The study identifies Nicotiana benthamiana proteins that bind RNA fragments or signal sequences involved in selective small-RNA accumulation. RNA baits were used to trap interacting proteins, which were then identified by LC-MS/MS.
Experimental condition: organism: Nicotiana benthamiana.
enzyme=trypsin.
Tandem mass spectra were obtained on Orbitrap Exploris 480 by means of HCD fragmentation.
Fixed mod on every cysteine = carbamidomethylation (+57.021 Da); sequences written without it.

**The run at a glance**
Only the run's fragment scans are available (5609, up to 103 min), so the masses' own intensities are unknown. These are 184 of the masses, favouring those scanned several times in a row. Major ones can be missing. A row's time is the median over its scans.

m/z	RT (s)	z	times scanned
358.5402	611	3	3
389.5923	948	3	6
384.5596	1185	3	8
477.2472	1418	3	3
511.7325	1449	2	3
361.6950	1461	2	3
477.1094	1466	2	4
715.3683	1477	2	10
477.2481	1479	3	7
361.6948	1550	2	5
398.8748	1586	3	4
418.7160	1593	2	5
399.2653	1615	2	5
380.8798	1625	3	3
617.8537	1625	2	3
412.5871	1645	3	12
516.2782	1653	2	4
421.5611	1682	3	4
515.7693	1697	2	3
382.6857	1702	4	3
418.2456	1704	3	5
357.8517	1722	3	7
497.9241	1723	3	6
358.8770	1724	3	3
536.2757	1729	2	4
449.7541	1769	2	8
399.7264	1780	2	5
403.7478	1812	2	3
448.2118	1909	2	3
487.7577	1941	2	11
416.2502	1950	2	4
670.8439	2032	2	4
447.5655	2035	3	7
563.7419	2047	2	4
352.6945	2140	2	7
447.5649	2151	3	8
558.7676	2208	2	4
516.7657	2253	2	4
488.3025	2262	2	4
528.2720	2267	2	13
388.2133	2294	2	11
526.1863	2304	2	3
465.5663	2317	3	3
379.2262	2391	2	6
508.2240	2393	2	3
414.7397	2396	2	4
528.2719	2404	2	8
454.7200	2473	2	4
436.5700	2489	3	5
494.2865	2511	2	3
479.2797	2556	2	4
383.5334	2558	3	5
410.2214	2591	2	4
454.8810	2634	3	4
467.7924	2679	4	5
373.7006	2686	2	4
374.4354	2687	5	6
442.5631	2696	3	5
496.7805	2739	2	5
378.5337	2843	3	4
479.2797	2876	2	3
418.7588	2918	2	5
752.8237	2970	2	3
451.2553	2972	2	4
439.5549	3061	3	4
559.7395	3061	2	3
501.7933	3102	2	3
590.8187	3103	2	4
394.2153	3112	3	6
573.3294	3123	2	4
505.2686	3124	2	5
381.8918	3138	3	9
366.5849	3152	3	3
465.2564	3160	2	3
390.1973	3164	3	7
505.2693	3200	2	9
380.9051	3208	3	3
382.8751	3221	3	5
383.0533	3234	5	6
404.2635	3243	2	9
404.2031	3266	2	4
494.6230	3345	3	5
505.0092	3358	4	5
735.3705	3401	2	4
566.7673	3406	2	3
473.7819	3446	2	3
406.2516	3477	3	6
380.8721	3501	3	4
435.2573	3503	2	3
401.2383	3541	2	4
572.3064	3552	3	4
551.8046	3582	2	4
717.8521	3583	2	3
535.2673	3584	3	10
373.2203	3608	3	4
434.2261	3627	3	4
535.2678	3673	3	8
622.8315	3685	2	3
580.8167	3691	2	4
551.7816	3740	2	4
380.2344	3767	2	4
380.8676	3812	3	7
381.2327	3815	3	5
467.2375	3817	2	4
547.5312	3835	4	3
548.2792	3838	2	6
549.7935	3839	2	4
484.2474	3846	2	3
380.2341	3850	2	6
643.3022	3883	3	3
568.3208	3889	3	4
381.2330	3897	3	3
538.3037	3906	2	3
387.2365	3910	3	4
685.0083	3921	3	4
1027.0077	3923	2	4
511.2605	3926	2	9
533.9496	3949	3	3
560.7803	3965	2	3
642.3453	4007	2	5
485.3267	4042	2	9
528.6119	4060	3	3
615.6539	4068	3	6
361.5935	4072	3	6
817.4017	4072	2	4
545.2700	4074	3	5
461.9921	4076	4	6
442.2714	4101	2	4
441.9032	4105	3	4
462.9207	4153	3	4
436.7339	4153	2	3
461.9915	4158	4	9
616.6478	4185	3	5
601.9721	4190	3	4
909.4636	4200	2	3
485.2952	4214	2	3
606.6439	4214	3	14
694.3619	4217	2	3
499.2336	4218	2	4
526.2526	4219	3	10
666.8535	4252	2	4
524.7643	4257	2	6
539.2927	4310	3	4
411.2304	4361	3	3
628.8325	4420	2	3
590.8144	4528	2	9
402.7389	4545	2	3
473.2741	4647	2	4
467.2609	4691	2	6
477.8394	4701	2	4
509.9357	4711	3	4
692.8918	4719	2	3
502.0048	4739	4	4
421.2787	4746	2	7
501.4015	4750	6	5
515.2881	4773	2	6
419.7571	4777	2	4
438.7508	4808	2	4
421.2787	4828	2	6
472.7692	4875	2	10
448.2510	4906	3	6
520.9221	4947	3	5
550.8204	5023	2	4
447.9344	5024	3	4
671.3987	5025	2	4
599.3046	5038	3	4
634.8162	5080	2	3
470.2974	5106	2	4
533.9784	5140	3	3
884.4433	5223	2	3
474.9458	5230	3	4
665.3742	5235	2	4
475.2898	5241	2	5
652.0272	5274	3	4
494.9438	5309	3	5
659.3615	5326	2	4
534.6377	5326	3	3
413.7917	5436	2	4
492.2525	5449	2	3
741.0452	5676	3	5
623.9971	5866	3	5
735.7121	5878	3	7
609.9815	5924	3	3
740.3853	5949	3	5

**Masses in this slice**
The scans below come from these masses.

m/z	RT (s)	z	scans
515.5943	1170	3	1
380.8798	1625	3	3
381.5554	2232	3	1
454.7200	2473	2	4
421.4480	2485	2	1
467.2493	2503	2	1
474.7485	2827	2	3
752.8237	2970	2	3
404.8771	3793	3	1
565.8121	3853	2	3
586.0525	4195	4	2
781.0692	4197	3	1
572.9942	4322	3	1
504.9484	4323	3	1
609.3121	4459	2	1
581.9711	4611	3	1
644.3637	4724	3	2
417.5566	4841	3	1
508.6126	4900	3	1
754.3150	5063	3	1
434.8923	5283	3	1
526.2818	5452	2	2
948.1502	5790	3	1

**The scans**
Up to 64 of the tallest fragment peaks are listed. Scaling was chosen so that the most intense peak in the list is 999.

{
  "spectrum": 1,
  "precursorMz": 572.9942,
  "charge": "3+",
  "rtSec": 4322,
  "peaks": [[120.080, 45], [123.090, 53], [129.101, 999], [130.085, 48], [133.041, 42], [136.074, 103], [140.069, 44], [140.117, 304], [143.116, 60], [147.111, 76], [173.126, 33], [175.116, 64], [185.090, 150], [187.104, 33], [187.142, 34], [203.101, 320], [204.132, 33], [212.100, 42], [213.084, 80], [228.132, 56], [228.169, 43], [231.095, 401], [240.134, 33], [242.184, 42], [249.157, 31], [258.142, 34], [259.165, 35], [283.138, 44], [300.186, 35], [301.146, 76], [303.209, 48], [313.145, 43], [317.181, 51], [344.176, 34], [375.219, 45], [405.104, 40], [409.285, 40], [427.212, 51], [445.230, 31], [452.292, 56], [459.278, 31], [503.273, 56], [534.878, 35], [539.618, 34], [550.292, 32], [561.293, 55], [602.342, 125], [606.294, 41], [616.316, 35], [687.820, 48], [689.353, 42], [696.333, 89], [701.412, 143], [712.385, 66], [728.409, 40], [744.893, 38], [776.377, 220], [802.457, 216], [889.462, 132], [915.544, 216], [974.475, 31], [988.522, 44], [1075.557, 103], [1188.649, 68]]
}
Hits:
  VKNSVISVISQEEKR picked at isotope +1 [90%]
Ion assignments:
y1 175.116
b2 228.169
y2 303.209
y7++ 445.230
y4 561.293
y5 689.353
y13++ 744.893
y6 776.377
y7 889.462
y8 988.522
y9 1075.557
y10 1188.649

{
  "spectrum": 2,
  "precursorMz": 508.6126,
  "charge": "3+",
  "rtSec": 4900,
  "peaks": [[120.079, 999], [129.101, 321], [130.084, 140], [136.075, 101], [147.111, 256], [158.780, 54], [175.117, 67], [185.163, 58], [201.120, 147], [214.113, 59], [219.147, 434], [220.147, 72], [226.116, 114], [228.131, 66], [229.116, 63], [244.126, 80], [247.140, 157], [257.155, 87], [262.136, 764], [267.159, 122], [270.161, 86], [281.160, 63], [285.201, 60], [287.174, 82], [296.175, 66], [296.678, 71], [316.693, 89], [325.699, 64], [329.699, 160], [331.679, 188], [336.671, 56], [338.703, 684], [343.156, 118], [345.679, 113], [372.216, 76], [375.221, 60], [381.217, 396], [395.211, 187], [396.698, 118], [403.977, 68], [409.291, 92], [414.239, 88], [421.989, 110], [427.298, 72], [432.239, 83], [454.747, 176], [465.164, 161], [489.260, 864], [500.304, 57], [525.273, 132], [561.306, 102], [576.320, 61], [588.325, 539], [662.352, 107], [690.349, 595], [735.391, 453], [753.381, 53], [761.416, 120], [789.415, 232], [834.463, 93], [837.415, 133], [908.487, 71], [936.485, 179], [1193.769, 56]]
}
Hits:
  RKEFEVFVGGLDK [99%]
Ion assignments:
immonium F 120.079
y1-H2O 129.101
y1-NH3 130.084
y1 147.111
internal EV-CO 201.120
internal VF-CO 219.147
internal GGL 228.131
internal EV 229.116
y2-H2O 244.126
internal VF 247.140
y2 262.136
b4++ 281.160
b2 285.201
b5-H2O++ 336.671
internal GGLD 343.156
b5++ 345.679
y3 375.221
b6++ 395.211
b3 414.239
y4 432.239
y5 489.260
b4 561.306
y6 588.325
a5 662.352
b5 690.349
y7 735.391
a6 761.416
b6 789.415
y8 834.463
a7 908.487
b7 936.485

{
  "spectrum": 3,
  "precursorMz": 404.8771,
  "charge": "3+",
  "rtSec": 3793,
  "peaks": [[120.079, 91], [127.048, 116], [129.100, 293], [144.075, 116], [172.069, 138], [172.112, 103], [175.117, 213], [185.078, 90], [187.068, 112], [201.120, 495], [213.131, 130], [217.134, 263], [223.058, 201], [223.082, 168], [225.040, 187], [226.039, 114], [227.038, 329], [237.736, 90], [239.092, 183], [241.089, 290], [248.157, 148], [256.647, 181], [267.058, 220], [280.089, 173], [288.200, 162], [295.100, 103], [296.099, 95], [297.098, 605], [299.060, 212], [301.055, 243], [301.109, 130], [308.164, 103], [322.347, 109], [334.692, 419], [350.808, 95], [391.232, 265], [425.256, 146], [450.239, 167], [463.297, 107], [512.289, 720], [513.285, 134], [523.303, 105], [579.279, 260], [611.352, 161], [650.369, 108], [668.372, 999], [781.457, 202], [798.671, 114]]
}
Hits:
  NGEMLGVSHLR [99%]
Ion assignments:
a2 144.075
b2 172.069
y1 175.117
internal GE 187.068
y3++ 213.131
y4++ 256.647
y2 288.200
b3 301.109
y6++ 334.692
y7++ 391.232
y3 425.256
y4 512.289
y5 611.352
y6-H2O 650.369
y6 668.372
y7 781.457

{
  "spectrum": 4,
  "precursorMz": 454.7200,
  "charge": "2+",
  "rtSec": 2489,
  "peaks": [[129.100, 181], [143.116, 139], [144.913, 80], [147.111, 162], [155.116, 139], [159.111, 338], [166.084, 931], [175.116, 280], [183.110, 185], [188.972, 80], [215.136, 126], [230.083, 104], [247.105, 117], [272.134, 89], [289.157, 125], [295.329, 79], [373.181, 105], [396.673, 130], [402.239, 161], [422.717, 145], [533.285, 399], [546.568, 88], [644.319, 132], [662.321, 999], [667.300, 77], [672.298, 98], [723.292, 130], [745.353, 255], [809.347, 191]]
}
Hits:
  VM[+15.9949]EMLNR [99%]
Ion assignments:
y1 175.116
b2-CH4SO 183.110
b2 247.105
y2-NH3 272.134
y2 289.157
y6-NH3++ 396.673
y3 402.239
parent-CH4SO++ 422.717
y4 533.285
y5-H2O 644.319
y5 662.321
y6-CH4SO 745.353
y6 809.347

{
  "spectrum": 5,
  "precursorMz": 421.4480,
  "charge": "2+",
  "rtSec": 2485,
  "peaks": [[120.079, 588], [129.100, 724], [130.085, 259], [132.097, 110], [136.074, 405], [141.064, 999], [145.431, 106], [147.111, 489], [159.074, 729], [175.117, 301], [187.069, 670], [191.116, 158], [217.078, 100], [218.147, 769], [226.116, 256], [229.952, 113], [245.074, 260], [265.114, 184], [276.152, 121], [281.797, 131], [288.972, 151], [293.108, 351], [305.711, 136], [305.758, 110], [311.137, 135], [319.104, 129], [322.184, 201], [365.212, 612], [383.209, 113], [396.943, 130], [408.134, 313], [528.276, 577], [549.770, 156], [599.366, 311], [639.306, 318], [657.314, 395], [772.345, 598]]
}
Hits: unknown

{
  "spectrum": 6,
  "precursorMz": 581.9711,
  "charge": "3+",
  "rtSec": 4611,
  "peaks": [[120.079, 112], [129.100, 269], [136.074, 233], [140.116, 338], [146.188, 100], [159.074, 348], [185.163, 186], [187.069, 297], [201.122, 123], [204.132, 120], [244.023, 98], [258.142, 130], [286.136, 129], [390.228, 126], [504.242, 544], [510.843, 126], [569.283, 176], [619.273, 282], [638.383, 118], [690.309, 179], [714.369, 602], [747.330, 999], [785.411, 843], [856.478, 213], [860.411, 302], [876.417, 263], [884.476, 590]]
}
Hits:
  RTLEVDAVIGADGANSR [90%]
Ion assignments:
internal DA-CO 159.074
internal DA 187.069
internal VDA 286.136
y5 504.242
y6 619.273
y7 690.309
b6 714.369
y8 747.330
b7 785.411
a8 856.478
y9 860.411
b8 884.476

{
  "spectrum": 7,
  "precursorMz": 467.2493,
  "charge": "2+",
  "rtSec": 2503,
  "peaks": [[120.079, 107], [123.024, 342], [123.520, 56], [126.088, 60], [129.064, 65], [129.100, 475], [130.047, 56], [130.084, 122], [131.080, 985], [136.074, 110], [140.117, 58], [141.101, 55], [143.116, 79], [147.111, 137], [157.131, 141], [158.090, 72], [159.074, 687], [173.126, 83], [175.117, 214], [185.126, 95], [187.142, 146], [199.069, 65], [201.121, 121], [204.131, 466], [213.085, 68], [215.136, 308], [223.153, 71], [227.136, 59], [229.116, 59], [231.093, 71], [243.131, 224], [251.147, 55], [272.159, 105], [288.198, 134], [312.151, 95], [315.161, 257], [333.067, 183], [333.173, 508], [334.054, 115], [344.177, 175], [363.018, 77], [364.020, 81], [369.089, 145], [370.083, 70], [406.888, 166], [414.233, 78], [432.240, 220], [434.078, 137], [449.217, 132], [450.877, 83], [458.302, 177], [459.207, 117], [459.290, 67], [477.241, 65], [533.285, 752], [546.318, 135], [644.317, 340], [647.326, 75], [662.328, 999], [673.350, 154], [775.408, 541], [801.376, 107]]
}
Hits:
  SAIETVEGK [99%]
Ion assignments:
y1-H2O 129.100
y1-NH3 130.084
a2 131.080
y1 147.111
internal AI-CO 157.131
b2 159.074
internal TV-CO 173.126
internal AI 185.126
internal TV 201.121
y2 204.131
internal ET-H2O 213.085
internal IE-CO 215.136
internal VE 229.116
internal ET 231.093
internal IE 243.131
b3 272.159
y3-H2O 315.161
y3 333.173
internal IET 344.177
y4-H2O 414.233
y4 432.240
y5 533.285
y6-H2O 644.317
y6 662.328
y7 775.408

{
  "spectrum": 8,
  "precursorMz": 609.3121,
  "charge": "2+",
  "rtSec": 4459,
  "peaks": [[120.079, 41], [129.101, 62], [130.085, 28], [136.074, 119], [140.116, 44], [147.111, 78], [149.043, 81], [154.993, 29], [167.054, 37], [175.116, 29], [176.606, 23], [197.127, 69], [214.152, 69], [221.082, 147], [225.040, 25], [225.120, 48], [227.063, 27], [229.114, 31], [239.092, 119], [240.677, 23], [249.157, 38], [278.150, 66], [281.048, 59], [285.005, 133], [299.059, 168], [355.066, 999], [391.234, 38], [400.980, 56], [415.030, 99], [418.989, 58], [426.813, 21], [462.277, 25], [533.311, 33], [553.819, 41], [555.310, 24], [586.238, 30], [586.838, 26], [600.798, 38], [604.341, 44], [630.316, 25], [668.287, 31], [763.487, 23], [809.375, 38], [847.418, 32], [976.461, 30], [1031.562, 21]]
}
Hits:
  QLEDQAAAIMK [99%]
Ion assignments:
y1-H2O 129.101
y1-NH3 130.085
y1 147.111
a2 214.152
b2-NH3 225.120
y2 278.150
y3 391.234
y4 462.277
y5 533.311
parent-NH3++ 600.798
y6 604.341
b6-NH3 668.287
b8-H2O 809.375
y8 847.418
y9 976.461

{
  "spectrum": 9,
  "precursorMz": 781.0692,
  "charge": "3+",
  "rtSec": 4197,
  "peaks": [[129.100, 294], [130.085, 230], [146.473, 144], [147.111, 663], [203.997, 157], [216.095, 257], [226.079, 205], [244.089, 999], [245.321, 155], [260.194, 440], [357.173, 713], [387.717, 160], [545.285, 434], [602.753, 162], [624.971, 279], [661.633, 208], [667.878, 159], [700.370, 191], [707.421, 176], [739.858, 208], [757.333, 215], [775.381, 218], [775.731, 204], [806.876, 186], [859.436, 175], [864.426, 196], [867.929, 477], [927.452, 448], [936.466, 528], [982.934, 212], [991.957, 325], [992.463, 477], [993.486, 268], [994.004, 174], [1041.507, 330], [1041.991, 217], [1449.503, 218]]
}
Hits:
  NELLHTSGHAHREELEEVLK [90%]
Ion assignments:
y1-H2O 129.100
y1-NH3 130.085
y1 147.111
a2 216.095
b2-H2O 226.079
b2 244.089
y2 260.194
b3 357.173
parent-NH3+++ 775.381
y15++ 867.929
y16++ 936.466
b17++ 991.957
b17++ isotope 992.463
b18++ 1041.507

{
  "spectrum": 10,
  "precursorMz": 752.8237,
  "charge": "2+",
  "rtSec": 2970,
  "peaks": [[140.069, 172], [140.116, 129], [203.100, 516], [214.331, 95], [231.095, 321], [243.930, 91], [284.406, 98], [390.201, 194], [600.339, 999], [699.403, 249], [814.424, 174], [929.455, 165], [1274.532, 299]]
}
Hits:
  TEDDDDDVPISQR [90%]
Ion assignments:
a2 203.100
b2 231.095
y3 390.201
y5 600.339
y6 699.403
y7 814.424
y8 929.455
y11 1274.532

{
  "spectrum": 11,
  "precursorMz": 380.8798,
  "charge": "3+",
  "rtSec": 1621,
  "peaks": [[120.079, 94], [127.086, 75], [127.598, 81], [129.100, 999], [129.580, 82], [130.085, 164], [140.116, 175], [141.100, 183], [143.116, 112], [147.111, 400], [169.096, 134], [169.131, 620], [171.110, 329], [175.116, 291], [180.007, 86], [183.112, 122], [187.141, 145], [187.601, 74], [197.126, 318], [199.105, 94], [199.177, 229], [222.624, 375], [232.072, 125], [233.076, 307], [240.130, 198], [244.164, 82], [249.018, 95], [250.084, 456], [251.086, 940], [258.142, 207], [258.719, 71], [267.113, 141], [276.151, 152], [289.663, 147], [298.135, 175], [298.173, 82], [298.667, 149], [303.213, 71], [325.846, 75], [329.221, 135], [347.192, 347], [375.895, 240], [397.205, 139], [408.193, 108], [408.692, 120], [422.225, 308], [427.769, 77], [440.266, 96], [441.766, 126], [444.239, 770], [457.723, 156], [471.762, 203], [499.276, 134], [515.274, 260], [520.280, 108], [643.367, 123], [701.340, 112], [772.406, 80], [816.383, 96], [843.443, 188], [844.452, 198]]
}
Hits:
  TPVAEKAPAEK [99%]
Ion assignments:
y1-H2O 129.100
y1-NH3 130.085
y1 147.111
a2 171.110
b2 199.105
y4++ 222.624
internal APA 240.130
y5++ 258.142
y2 276.151
internal PAE 298.135
b3 298.173
y3 347.192
internal PVAE 397.205
y8++ 422.225
y4 444.239
y9++ 471.762
y5 515.274
y10++ 520.280
y6 643.367
y7 772.406
y8 843.443
y8 isotope 844.452

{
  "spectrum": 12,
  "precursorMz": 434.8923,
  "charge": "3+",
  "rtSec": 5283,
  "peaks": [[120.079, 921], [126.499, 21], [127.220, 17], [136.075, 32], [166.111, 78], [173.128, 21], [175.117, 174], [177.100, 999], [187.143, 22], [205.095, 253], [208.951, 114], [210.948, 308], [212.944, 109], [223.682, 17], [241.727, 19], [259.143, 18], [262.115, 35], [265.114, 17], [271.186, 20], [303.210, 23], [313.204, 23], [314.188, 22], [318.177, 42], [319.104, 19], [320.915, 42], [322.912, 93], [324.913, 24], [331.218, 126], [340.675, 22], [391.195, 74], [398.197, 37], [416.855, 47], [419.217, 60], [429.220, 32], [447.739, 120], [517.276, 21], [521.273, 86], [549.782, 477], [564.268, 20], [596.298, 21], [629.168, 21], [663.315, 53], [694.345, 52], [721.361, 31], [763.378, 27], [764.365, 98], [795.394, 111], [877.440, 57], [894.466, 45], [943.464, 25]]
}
Hits:
  GFGFLTYADRR [99%]
Ion assignments:
immonium F 120.079
immonium Y 136.075
y2++ 166.111
y1 175.117
a2 177.100
b2 205.095
y4++ 259.143
b3 262.115
internal TY 265.114
y2-H2O 313.204
y2-NH3 314.188
internal GFL 318.177
y2 331.218
y5++ 340.675
y6++ 391.195
y3-NH3 429.220
y7++ 447.739
y4 517.276
y8++ 521.273
y9++ 549.782
y5-NH3 663.315
y6-H2O 763.378
y6-NH3 764.365
y7-NH3 877.440
y7 894.466

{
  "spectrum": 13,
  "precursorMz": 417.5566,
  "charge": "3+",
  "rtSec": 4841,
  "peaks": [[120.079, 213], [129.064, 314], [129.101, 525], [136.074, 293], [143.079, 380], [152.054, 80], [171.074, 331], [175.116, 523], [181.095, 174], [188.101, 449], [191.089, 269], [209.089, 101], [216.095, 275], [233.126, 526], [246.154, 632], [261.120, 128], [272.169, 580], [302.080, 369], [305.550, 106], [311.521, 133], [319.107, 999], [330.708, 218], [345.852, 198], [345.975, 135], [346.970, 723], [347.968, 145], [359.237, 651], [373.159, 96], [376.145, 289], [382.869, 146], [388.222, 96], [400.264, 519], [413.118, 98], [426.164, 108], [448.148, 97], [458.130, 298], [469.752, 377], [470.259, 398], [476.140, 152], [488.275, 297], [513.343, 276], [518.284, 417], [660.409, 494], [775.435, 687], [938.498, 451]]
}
Hits:
  NTPYDFLKPR [99%]
Ion assignments:
immonium F 120.079
immonium Y 136.074
y1 175.116
a2 188.101
b2 216.095
y2 272.169
y5++ 330.708
y8+++ 345.852
internal PYD 376.145
y6++ 388.222
y3 400.264
y7++ 469.752
y4 513.343
y5 660.409
y6 775.435
y7 938.498

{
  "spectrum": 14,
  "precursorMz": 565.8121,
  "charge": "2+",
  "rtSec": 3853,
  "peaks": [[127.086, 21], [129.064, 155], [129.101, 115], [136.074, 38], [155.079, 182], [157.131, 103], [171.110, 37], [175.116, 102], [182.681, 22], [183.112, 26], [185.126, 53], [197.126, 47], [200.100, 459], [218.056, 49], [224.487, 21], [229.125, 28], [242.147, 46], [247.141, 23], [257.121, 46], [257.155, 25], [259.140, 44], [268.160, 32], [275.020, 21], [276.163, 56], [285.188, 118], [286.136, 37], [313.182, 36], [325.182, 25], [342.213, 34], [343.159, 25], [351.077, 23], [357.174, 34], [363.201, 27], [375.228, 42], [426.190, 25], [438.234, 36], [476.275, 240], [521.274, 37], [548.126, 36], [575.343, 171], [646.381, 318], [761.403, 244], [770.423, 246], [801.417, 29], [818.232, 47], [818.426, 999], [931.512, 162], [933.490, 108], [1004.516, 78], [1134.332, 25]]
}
Hits:
  AGALGDAVTVTR [99%]
Ion assignments:
b2 129.064
internal AL-CO 157.131
internal LG 171.110
y1 175.116
internal AL 185.126
b3 200.100
internal GAL 242.147
y2-NH3 259.140
y2 276.163
a4 285.188
internal LGD 286.136
b4 313.182
internal GDAV 343.159
internal ALGD 357.174
y3 375.228
y4 476.275
y11-H2O++ 521.274
y5 575.343
y6 646.381
y7 761.403
y8 818.426
y9 931.512

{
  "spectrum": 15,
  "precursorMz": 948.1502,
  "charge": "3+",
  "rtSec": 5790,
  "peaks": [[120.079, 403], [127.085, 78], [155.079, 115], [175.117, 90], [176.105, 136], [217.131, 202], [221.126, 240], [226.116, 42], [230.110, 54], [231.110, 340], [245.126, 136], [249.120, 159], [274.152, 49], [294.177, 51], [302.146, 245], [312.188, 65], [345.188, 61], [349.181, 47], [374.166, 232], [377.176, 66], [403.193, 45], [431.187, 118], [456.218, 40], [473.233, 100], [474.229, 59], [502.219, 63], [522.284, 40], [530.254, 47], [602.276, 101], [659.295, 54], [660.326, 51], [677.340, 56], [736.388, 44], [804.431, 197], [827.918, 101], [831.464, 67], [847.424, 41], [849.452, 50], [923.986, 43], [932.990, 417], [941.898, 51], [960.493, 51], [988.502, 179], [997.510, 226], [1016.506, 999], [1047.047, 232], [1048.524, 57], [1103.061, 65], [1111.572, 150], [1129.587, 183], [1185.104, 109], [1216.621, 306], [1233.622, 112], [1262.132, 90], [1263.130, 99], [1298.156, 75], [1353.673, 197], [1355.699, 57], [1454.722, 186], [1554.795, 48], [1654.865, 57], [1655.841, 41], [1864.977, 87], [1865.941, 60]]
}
Hits:
  FTAGPFEVEPITVTHSIPDCSGIVLR [99%]
Ion assignments:
immonium F 120.079
internal GP-CO 127.085
internal GP 155.079
y1 175.117
internal PF-CO 217.131
a2 221.126
internal AGP 226.116
internal TAG 230.110
b2-H2O 231.110
internal PF 245.126
b2 249.120
internal PIT-H2O 294.177
b3-H2O 302.146
internal PIT 312.188
a4 349.181
internal PFE 374.166
b4 377.176
internal GPFE 431.187
b5-H2O 456.218
internal PFEV 473.233
b5 474.229
internal PFEVE 602.276
y12++ 677.340
y7 804.431
y15++ 827.918
y17-H2O++ 923.986
y17++ 932.990
y18-H2O++ 988.502
y18++ 997.510
y9 1016.506
y19++ 1047.047
y20-NH3++ 1103.061
y20++ 1111.572
y10 1129.587
y21++ 1185.104
y11 1216.621
y22++ 1233.622
y23++ 1262.132
y12 1353.673
y13 1454.722
y17 1864.977

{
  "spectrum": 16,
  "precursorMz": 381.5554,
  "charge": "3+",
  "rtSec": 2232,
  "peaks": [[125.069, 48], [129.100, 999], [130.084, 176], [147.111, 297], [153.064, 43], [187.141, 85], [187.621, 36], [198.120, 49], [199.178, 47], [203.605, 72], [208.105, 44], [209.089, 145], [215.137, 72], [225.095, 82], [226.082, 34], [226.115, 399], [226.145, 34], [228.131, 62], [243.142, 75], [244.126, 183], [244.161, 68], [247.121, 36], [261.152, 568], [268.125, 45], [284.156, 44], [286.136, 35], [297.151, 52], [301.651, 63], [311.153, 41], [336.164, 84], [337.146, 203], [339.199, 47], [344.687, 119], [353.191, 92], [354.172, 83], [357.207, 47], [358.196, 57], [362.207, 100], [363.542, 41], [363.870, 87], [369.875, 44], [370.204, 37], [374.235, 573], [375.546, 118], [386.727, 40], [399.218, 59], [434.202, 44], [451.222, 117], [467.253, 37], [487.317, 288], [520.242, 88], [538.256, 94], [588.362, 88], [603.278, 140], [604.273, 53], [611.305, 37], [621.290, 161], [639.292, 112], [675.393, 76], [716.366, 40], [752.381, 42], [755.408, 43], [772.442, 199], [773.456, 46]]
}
Hits:
  QNKPSTLLNK [99%]
Ion assignments:
y1-H2O 129.100
y1-NH3 130.084
y1 147.111
internal TL-CO 187.141
y3++ 187.621
internal TL 215.137
b2-H2O 225.095
b2-NH3 226.082
b4-NH3++ 226.115
internal LN 228.131
y2-H2O 243.142
y2-NH3 244.126
y4++ 244.161
y2 261.152
internal PST-H2O 268.125
internal PST 286.136
b3-H2O 353.191
b3-NH3 354.172
y3-NH3 357.207
y3 374.235
parent-H2O+++ 375.546
y7++ 386.727
internal PSTL 399.218
b4-NH3 451.222
y4 487.317
b5-NH3 538.256
y5 588.362
b6-NH3 639.292
y6 675.393
b7-NH3 752.381
y7 772.442

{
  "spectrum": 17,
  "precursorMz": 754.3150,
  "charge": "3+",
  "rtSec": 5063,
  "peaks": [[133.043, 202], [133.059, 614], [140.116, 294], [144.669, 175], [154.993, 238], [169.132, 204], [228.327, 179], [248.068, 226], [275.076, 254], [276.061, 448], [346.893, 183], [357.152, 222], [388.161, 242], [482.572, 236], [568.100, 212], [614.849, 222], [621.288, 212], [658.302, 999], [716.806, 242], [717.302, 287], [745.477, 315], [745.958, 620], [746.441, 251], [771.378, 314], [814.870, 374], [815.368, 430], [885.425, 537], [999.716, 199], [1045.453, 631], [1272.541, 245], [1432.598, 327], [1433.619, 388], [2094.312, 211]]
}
Hits:
  DCQNDPVCNLCNISGHMAR [90%]
Ion assignments:
immonium C(cam) 133.043
a2 248.068
b2 276.061
internal PVC 357.152
internal CNL 388.161
y6 658.302
y12++ 716.806
y12++ isotope 717.302
y7 771.378
y14++ 814.870
y14++ isotope 815.368
y8 885.425
y9 1045.453
y12 1432.598

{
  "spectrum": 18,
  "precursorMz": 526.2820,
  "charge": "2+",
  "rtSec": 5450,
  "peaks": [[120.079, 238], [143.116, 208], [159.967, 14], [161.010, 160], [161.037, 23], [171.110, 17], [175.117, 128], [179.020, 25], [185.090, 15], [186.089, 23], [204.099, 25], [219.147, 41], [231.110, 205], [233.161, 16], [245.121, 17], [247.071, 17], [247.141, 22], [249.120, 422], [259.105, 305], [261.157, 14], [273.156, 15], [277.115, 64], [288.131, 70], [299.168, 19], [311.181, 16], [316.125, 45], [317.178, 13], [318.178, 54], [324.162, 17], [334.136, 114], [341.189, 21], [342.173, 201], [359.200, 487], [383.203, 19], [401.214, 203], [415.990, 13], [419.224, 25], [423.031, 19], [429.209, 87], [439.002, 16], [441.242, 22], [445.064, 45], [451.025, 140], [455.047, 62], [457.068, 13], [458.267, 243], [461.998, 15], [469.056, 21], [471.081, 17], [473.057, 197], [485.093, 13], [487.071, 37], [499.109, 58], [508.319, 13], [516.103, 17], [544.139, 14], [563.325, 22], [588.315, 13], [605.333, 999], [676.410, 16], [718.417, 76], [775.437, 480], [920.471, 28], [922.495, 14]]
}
Hits:
  EFGIFVPSR [99%]
Ion assignments:
immonium F 120.079
internal GI-CO 143.116
internal GI 171.110
y1 175.117
internal PS 185.090
internal FV-CO 219.147
internal IF-CO 233.161
y2-NH3 245.121
internal FV 247.141
a2 249.120
b2-H2O 259.105
internal IF 261.157
b2 277.115
b3-H2O 316.125
internal FGI 318.178
b3 334.136
y3-H2O 341.189
y3-NH3 342.173
y3 359.200
b4-H2O 429.209
y4-NH3 441.242
y4 458.267
y5 605.333
y6 718.417
y7 775.437
y8 922.495

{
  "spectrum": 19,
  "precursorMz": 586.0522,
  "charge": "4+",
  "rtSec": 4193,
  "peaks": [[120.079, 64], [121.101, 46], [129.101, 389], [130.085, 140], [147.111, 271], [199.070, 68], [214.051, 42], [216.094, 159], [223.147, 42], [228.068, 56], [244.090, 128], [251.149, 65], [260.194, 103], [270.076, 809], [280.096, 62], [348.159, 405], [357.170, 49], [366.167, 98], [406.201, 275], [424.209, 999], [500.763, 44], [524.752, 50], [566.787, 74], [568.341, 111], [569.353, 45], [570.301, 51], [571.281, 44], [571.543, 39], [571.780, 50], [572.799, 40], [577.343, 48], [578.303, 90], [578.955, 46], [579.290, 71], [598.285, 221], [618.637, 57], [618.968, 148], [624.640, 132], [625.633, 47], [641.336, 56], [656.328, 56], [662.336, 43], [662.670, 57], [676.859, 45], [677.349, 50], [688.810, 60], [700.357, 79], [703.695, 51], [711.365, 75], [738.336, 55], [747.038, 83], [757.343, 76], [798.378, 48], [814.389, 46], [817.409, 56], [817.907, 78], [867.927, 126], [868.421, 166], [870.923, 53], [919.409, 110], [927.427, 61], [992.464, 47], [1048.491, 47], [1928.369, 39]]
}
The same neutral mass as scan 9, in a different charge state and at about the same time. Recurring here: that scan's b2, b3, y1, y2 and y15++.
Hits:
  NELLHTSGHAHREELEEVLK [99%]
Ion assignments:
y1-H2O 129.101
y1-NH3 130.085
y1 147.111
a2 216.094
b2 244.090
y2 260.194
b3 357.170
y9++ 572.799
y15+++ 578.955
y15+++ isotope 579.290
b16+++ 618.637
y16+++ 624.640
y10++ 641.336
y17+++ 662.336
y17+++ isotope 662.670
y11++ 676.859
y14++ 817.409
y14++ isotope 817.907
y15++ 867.927
y15++ isotope 868.421
b16++ 927.427

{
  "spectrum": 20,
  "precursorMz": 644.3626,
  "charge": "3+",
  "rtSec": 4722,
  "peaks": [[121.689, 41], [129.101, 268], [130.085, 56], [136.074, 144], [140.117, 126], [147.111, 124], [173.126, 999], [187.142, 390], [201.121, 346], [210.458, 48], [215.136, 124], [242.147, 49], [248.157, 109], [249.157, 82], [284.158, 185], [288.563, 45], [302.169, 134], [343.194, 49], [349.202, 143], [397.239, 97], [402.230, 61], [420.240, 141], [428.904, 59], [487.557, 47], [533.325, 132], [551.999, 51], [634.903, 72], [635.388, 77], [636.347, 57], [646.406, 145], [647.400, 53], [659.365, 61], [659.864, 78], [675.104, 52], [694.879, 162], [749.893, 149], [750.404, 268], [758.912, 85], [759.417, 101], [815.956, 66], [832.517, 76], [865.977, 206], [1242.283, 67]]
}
Hits:
  TVTIQAGGKDQSVLLATTK [99%]
Ion assignments:
y1-H2O 129.101
y1-NH3 130.085
y1 147.111
a2 173.126
internal TI-CO 187.142
b2 201.121
internal TI 215.136
internal IQ 242.147
y2 248.157
b3-H2O 284.158
b3 302.169
internal TIQ 343.194
y3 349.202
b4-H2O 397.239
y4-H2O 402.230
y4 420.240
y5 533.325
y6 646.406
y13++ 659.365
y13++ isotope 659.864
y14++ 694.879
y15-NH3++ 750.404
y15++ 758.912
y15++ isotope 759.417
y17++ 865.977

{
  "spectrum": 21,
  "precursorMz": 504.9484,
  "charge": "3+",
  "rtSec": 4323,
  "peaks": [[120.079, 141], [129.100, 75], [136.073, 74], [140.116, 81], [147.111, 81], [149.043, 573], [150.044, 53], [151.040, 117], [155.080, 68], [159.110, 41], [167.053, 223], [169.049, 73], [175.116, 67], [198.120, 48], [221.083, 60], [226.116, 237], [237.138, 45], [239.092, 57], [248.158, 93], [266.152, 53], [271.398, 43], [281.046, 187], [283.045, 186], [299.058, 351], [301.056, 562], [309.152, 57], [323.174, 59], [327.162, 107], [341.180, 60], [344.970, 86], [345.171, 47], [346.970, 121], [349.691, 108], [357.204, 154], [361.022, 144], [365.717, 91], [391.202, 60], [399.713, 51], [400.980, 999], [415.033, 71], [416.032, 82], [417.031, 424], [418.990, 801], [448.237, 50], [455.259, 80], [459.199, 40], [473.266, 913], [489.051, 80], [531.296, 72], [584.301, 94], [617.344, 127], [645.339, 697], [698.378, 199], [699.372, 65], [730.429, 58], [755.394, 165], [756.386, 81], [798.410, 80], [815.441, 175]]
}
Hits:
  FRLNNLGPQPGATK [99%]
Ion assignments:
immonium F 120.079
y1-H2O 129.100
y1 147.111
internal PGA 226.116
y5++ 237.138
y2 248.158
b4++ 266.152
b5++ 323.174
internal PGAT 327.162
y7-NH3++ 341.180
y7++ 349.691
b7-NH3++ 399.713
b8-NH3++ 448.237
y5-H2O 455.259
y5 473.266
b4 531.296
y6-NH3 584.301
a5 617.344
b5 645.339
y7 698.378
y8 755.394
b7-NH3 798.410
b7 815.441

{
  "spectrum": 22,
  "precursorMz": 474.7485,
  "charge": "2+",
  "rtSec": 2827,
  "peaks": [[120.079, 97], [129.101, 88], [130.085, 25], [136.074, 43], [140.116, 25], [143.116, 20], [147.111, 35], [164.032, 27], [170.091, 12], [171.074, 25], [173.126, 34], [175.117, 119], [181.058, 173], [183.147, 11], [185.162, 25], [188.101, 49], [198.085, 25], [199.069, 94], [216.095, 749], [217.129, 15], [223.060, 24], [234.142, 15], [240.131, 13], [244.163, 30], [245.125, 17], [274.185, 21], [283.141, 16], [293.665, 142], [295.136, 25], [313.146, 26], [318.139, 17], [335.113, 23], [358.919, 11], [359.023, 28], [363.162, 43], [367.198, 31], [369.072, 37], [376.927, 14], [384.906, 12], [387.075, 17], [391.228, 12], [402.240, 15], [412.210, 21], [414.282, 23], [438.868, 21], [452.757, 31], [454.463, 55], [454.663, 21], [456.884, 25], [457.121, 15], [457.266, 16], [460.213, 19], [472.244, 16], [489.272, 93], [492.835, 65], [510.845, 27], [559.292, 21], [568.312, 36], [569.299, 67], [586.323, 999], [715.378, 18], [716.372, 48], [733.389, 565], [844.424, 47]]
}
Hits:
  SQFPSQVR [99%]
Ion assignments:
immonium F 120.079
y1 175.117
a2 188.101
b2-H2O 198.085
b2-NH3 199.069
b2 216.095
internal FP-CO 217.129
internal FP 245.125
y2 274.185
y5++ 293.665
internal PSQ-H2O 295.136
internal PSQ 313.146
b3 363.162
y6++ 367.198
y3 402.240
b4 460.213
y4-NH3 472.244
y4 489.272
y5-H2O 568.312
y5-NH3 569.299
y5 586.323
y6-H2O 715.378
y6 733.389
y7-NH3 844.424

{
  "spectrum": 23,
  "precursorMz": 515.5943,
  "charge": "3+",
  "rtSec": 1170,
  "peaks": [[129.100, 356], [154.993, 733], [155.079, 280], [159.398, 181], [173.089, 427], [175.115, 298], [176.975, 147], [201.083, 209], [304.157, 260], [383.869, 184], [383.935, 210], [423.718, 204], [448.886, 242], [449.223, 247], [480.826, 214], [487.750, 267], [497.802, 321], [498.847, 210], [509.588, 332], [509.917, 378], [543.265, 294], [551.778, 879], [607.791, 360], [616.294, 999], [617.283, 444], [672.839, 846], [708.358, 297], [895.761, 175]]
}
Hits:
  EALEQQRKEEER [99%]
Ion assignments:
a2 173.089
y1 175.115
b2 201.083
y2 304.157
y6++ 423.718
y7++ 487.750
parent-H2O+++ 509.588
parent-NH3+++ 509.917
y8-NH3++ 543.265
y8++ 551.778
y9-NH3++ 607.791
y9++ 616.294
y10++ 672.839
y11++ 708.358

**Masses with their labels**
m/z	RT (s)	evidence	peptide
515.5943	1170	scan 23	EALEQQRKEEER
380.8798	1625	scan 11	TPVAEKAPAEK
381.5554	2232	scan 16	QNKPSTLLNK
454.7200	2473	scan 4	VM[+15.9949]EMLNR
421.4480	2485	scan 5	unknown
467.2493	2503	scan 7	SAIETVEGK
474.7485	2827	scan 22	SQFPSQVR
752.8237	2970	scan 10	TEDDDDDVPISQR
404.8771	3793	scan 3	NGEMLGVSHLR
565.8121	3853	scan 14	AGALGDAVTVTR
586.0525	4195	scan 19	NELLHTSGHAHREELEEVLK
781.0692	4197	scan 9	NELLHTSGHAHREELEEVLK
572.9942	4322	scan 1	VKNSVISVISQEEKR picked at isotope +1
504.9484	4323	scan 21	FRLNNLGPQPGATK
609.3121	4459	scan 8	QLEDQAAAIMK
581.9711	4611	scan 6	RTLEVDAVIGADGANSR
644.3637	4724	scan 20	TVTIQAGGKDQSVLLATTK
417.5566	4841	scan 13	NTPYDFLKPR
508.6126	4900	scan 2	RKEFEVFVGGLDK
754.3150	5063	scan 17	DCQNDPVCNLCNISGHMAR
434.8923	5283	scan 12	GFGFLTYADRR
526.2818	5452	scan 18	EFGIFVPSR
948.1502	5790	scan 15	FTAGPFEVEPITVTHSIPDCSGIVLR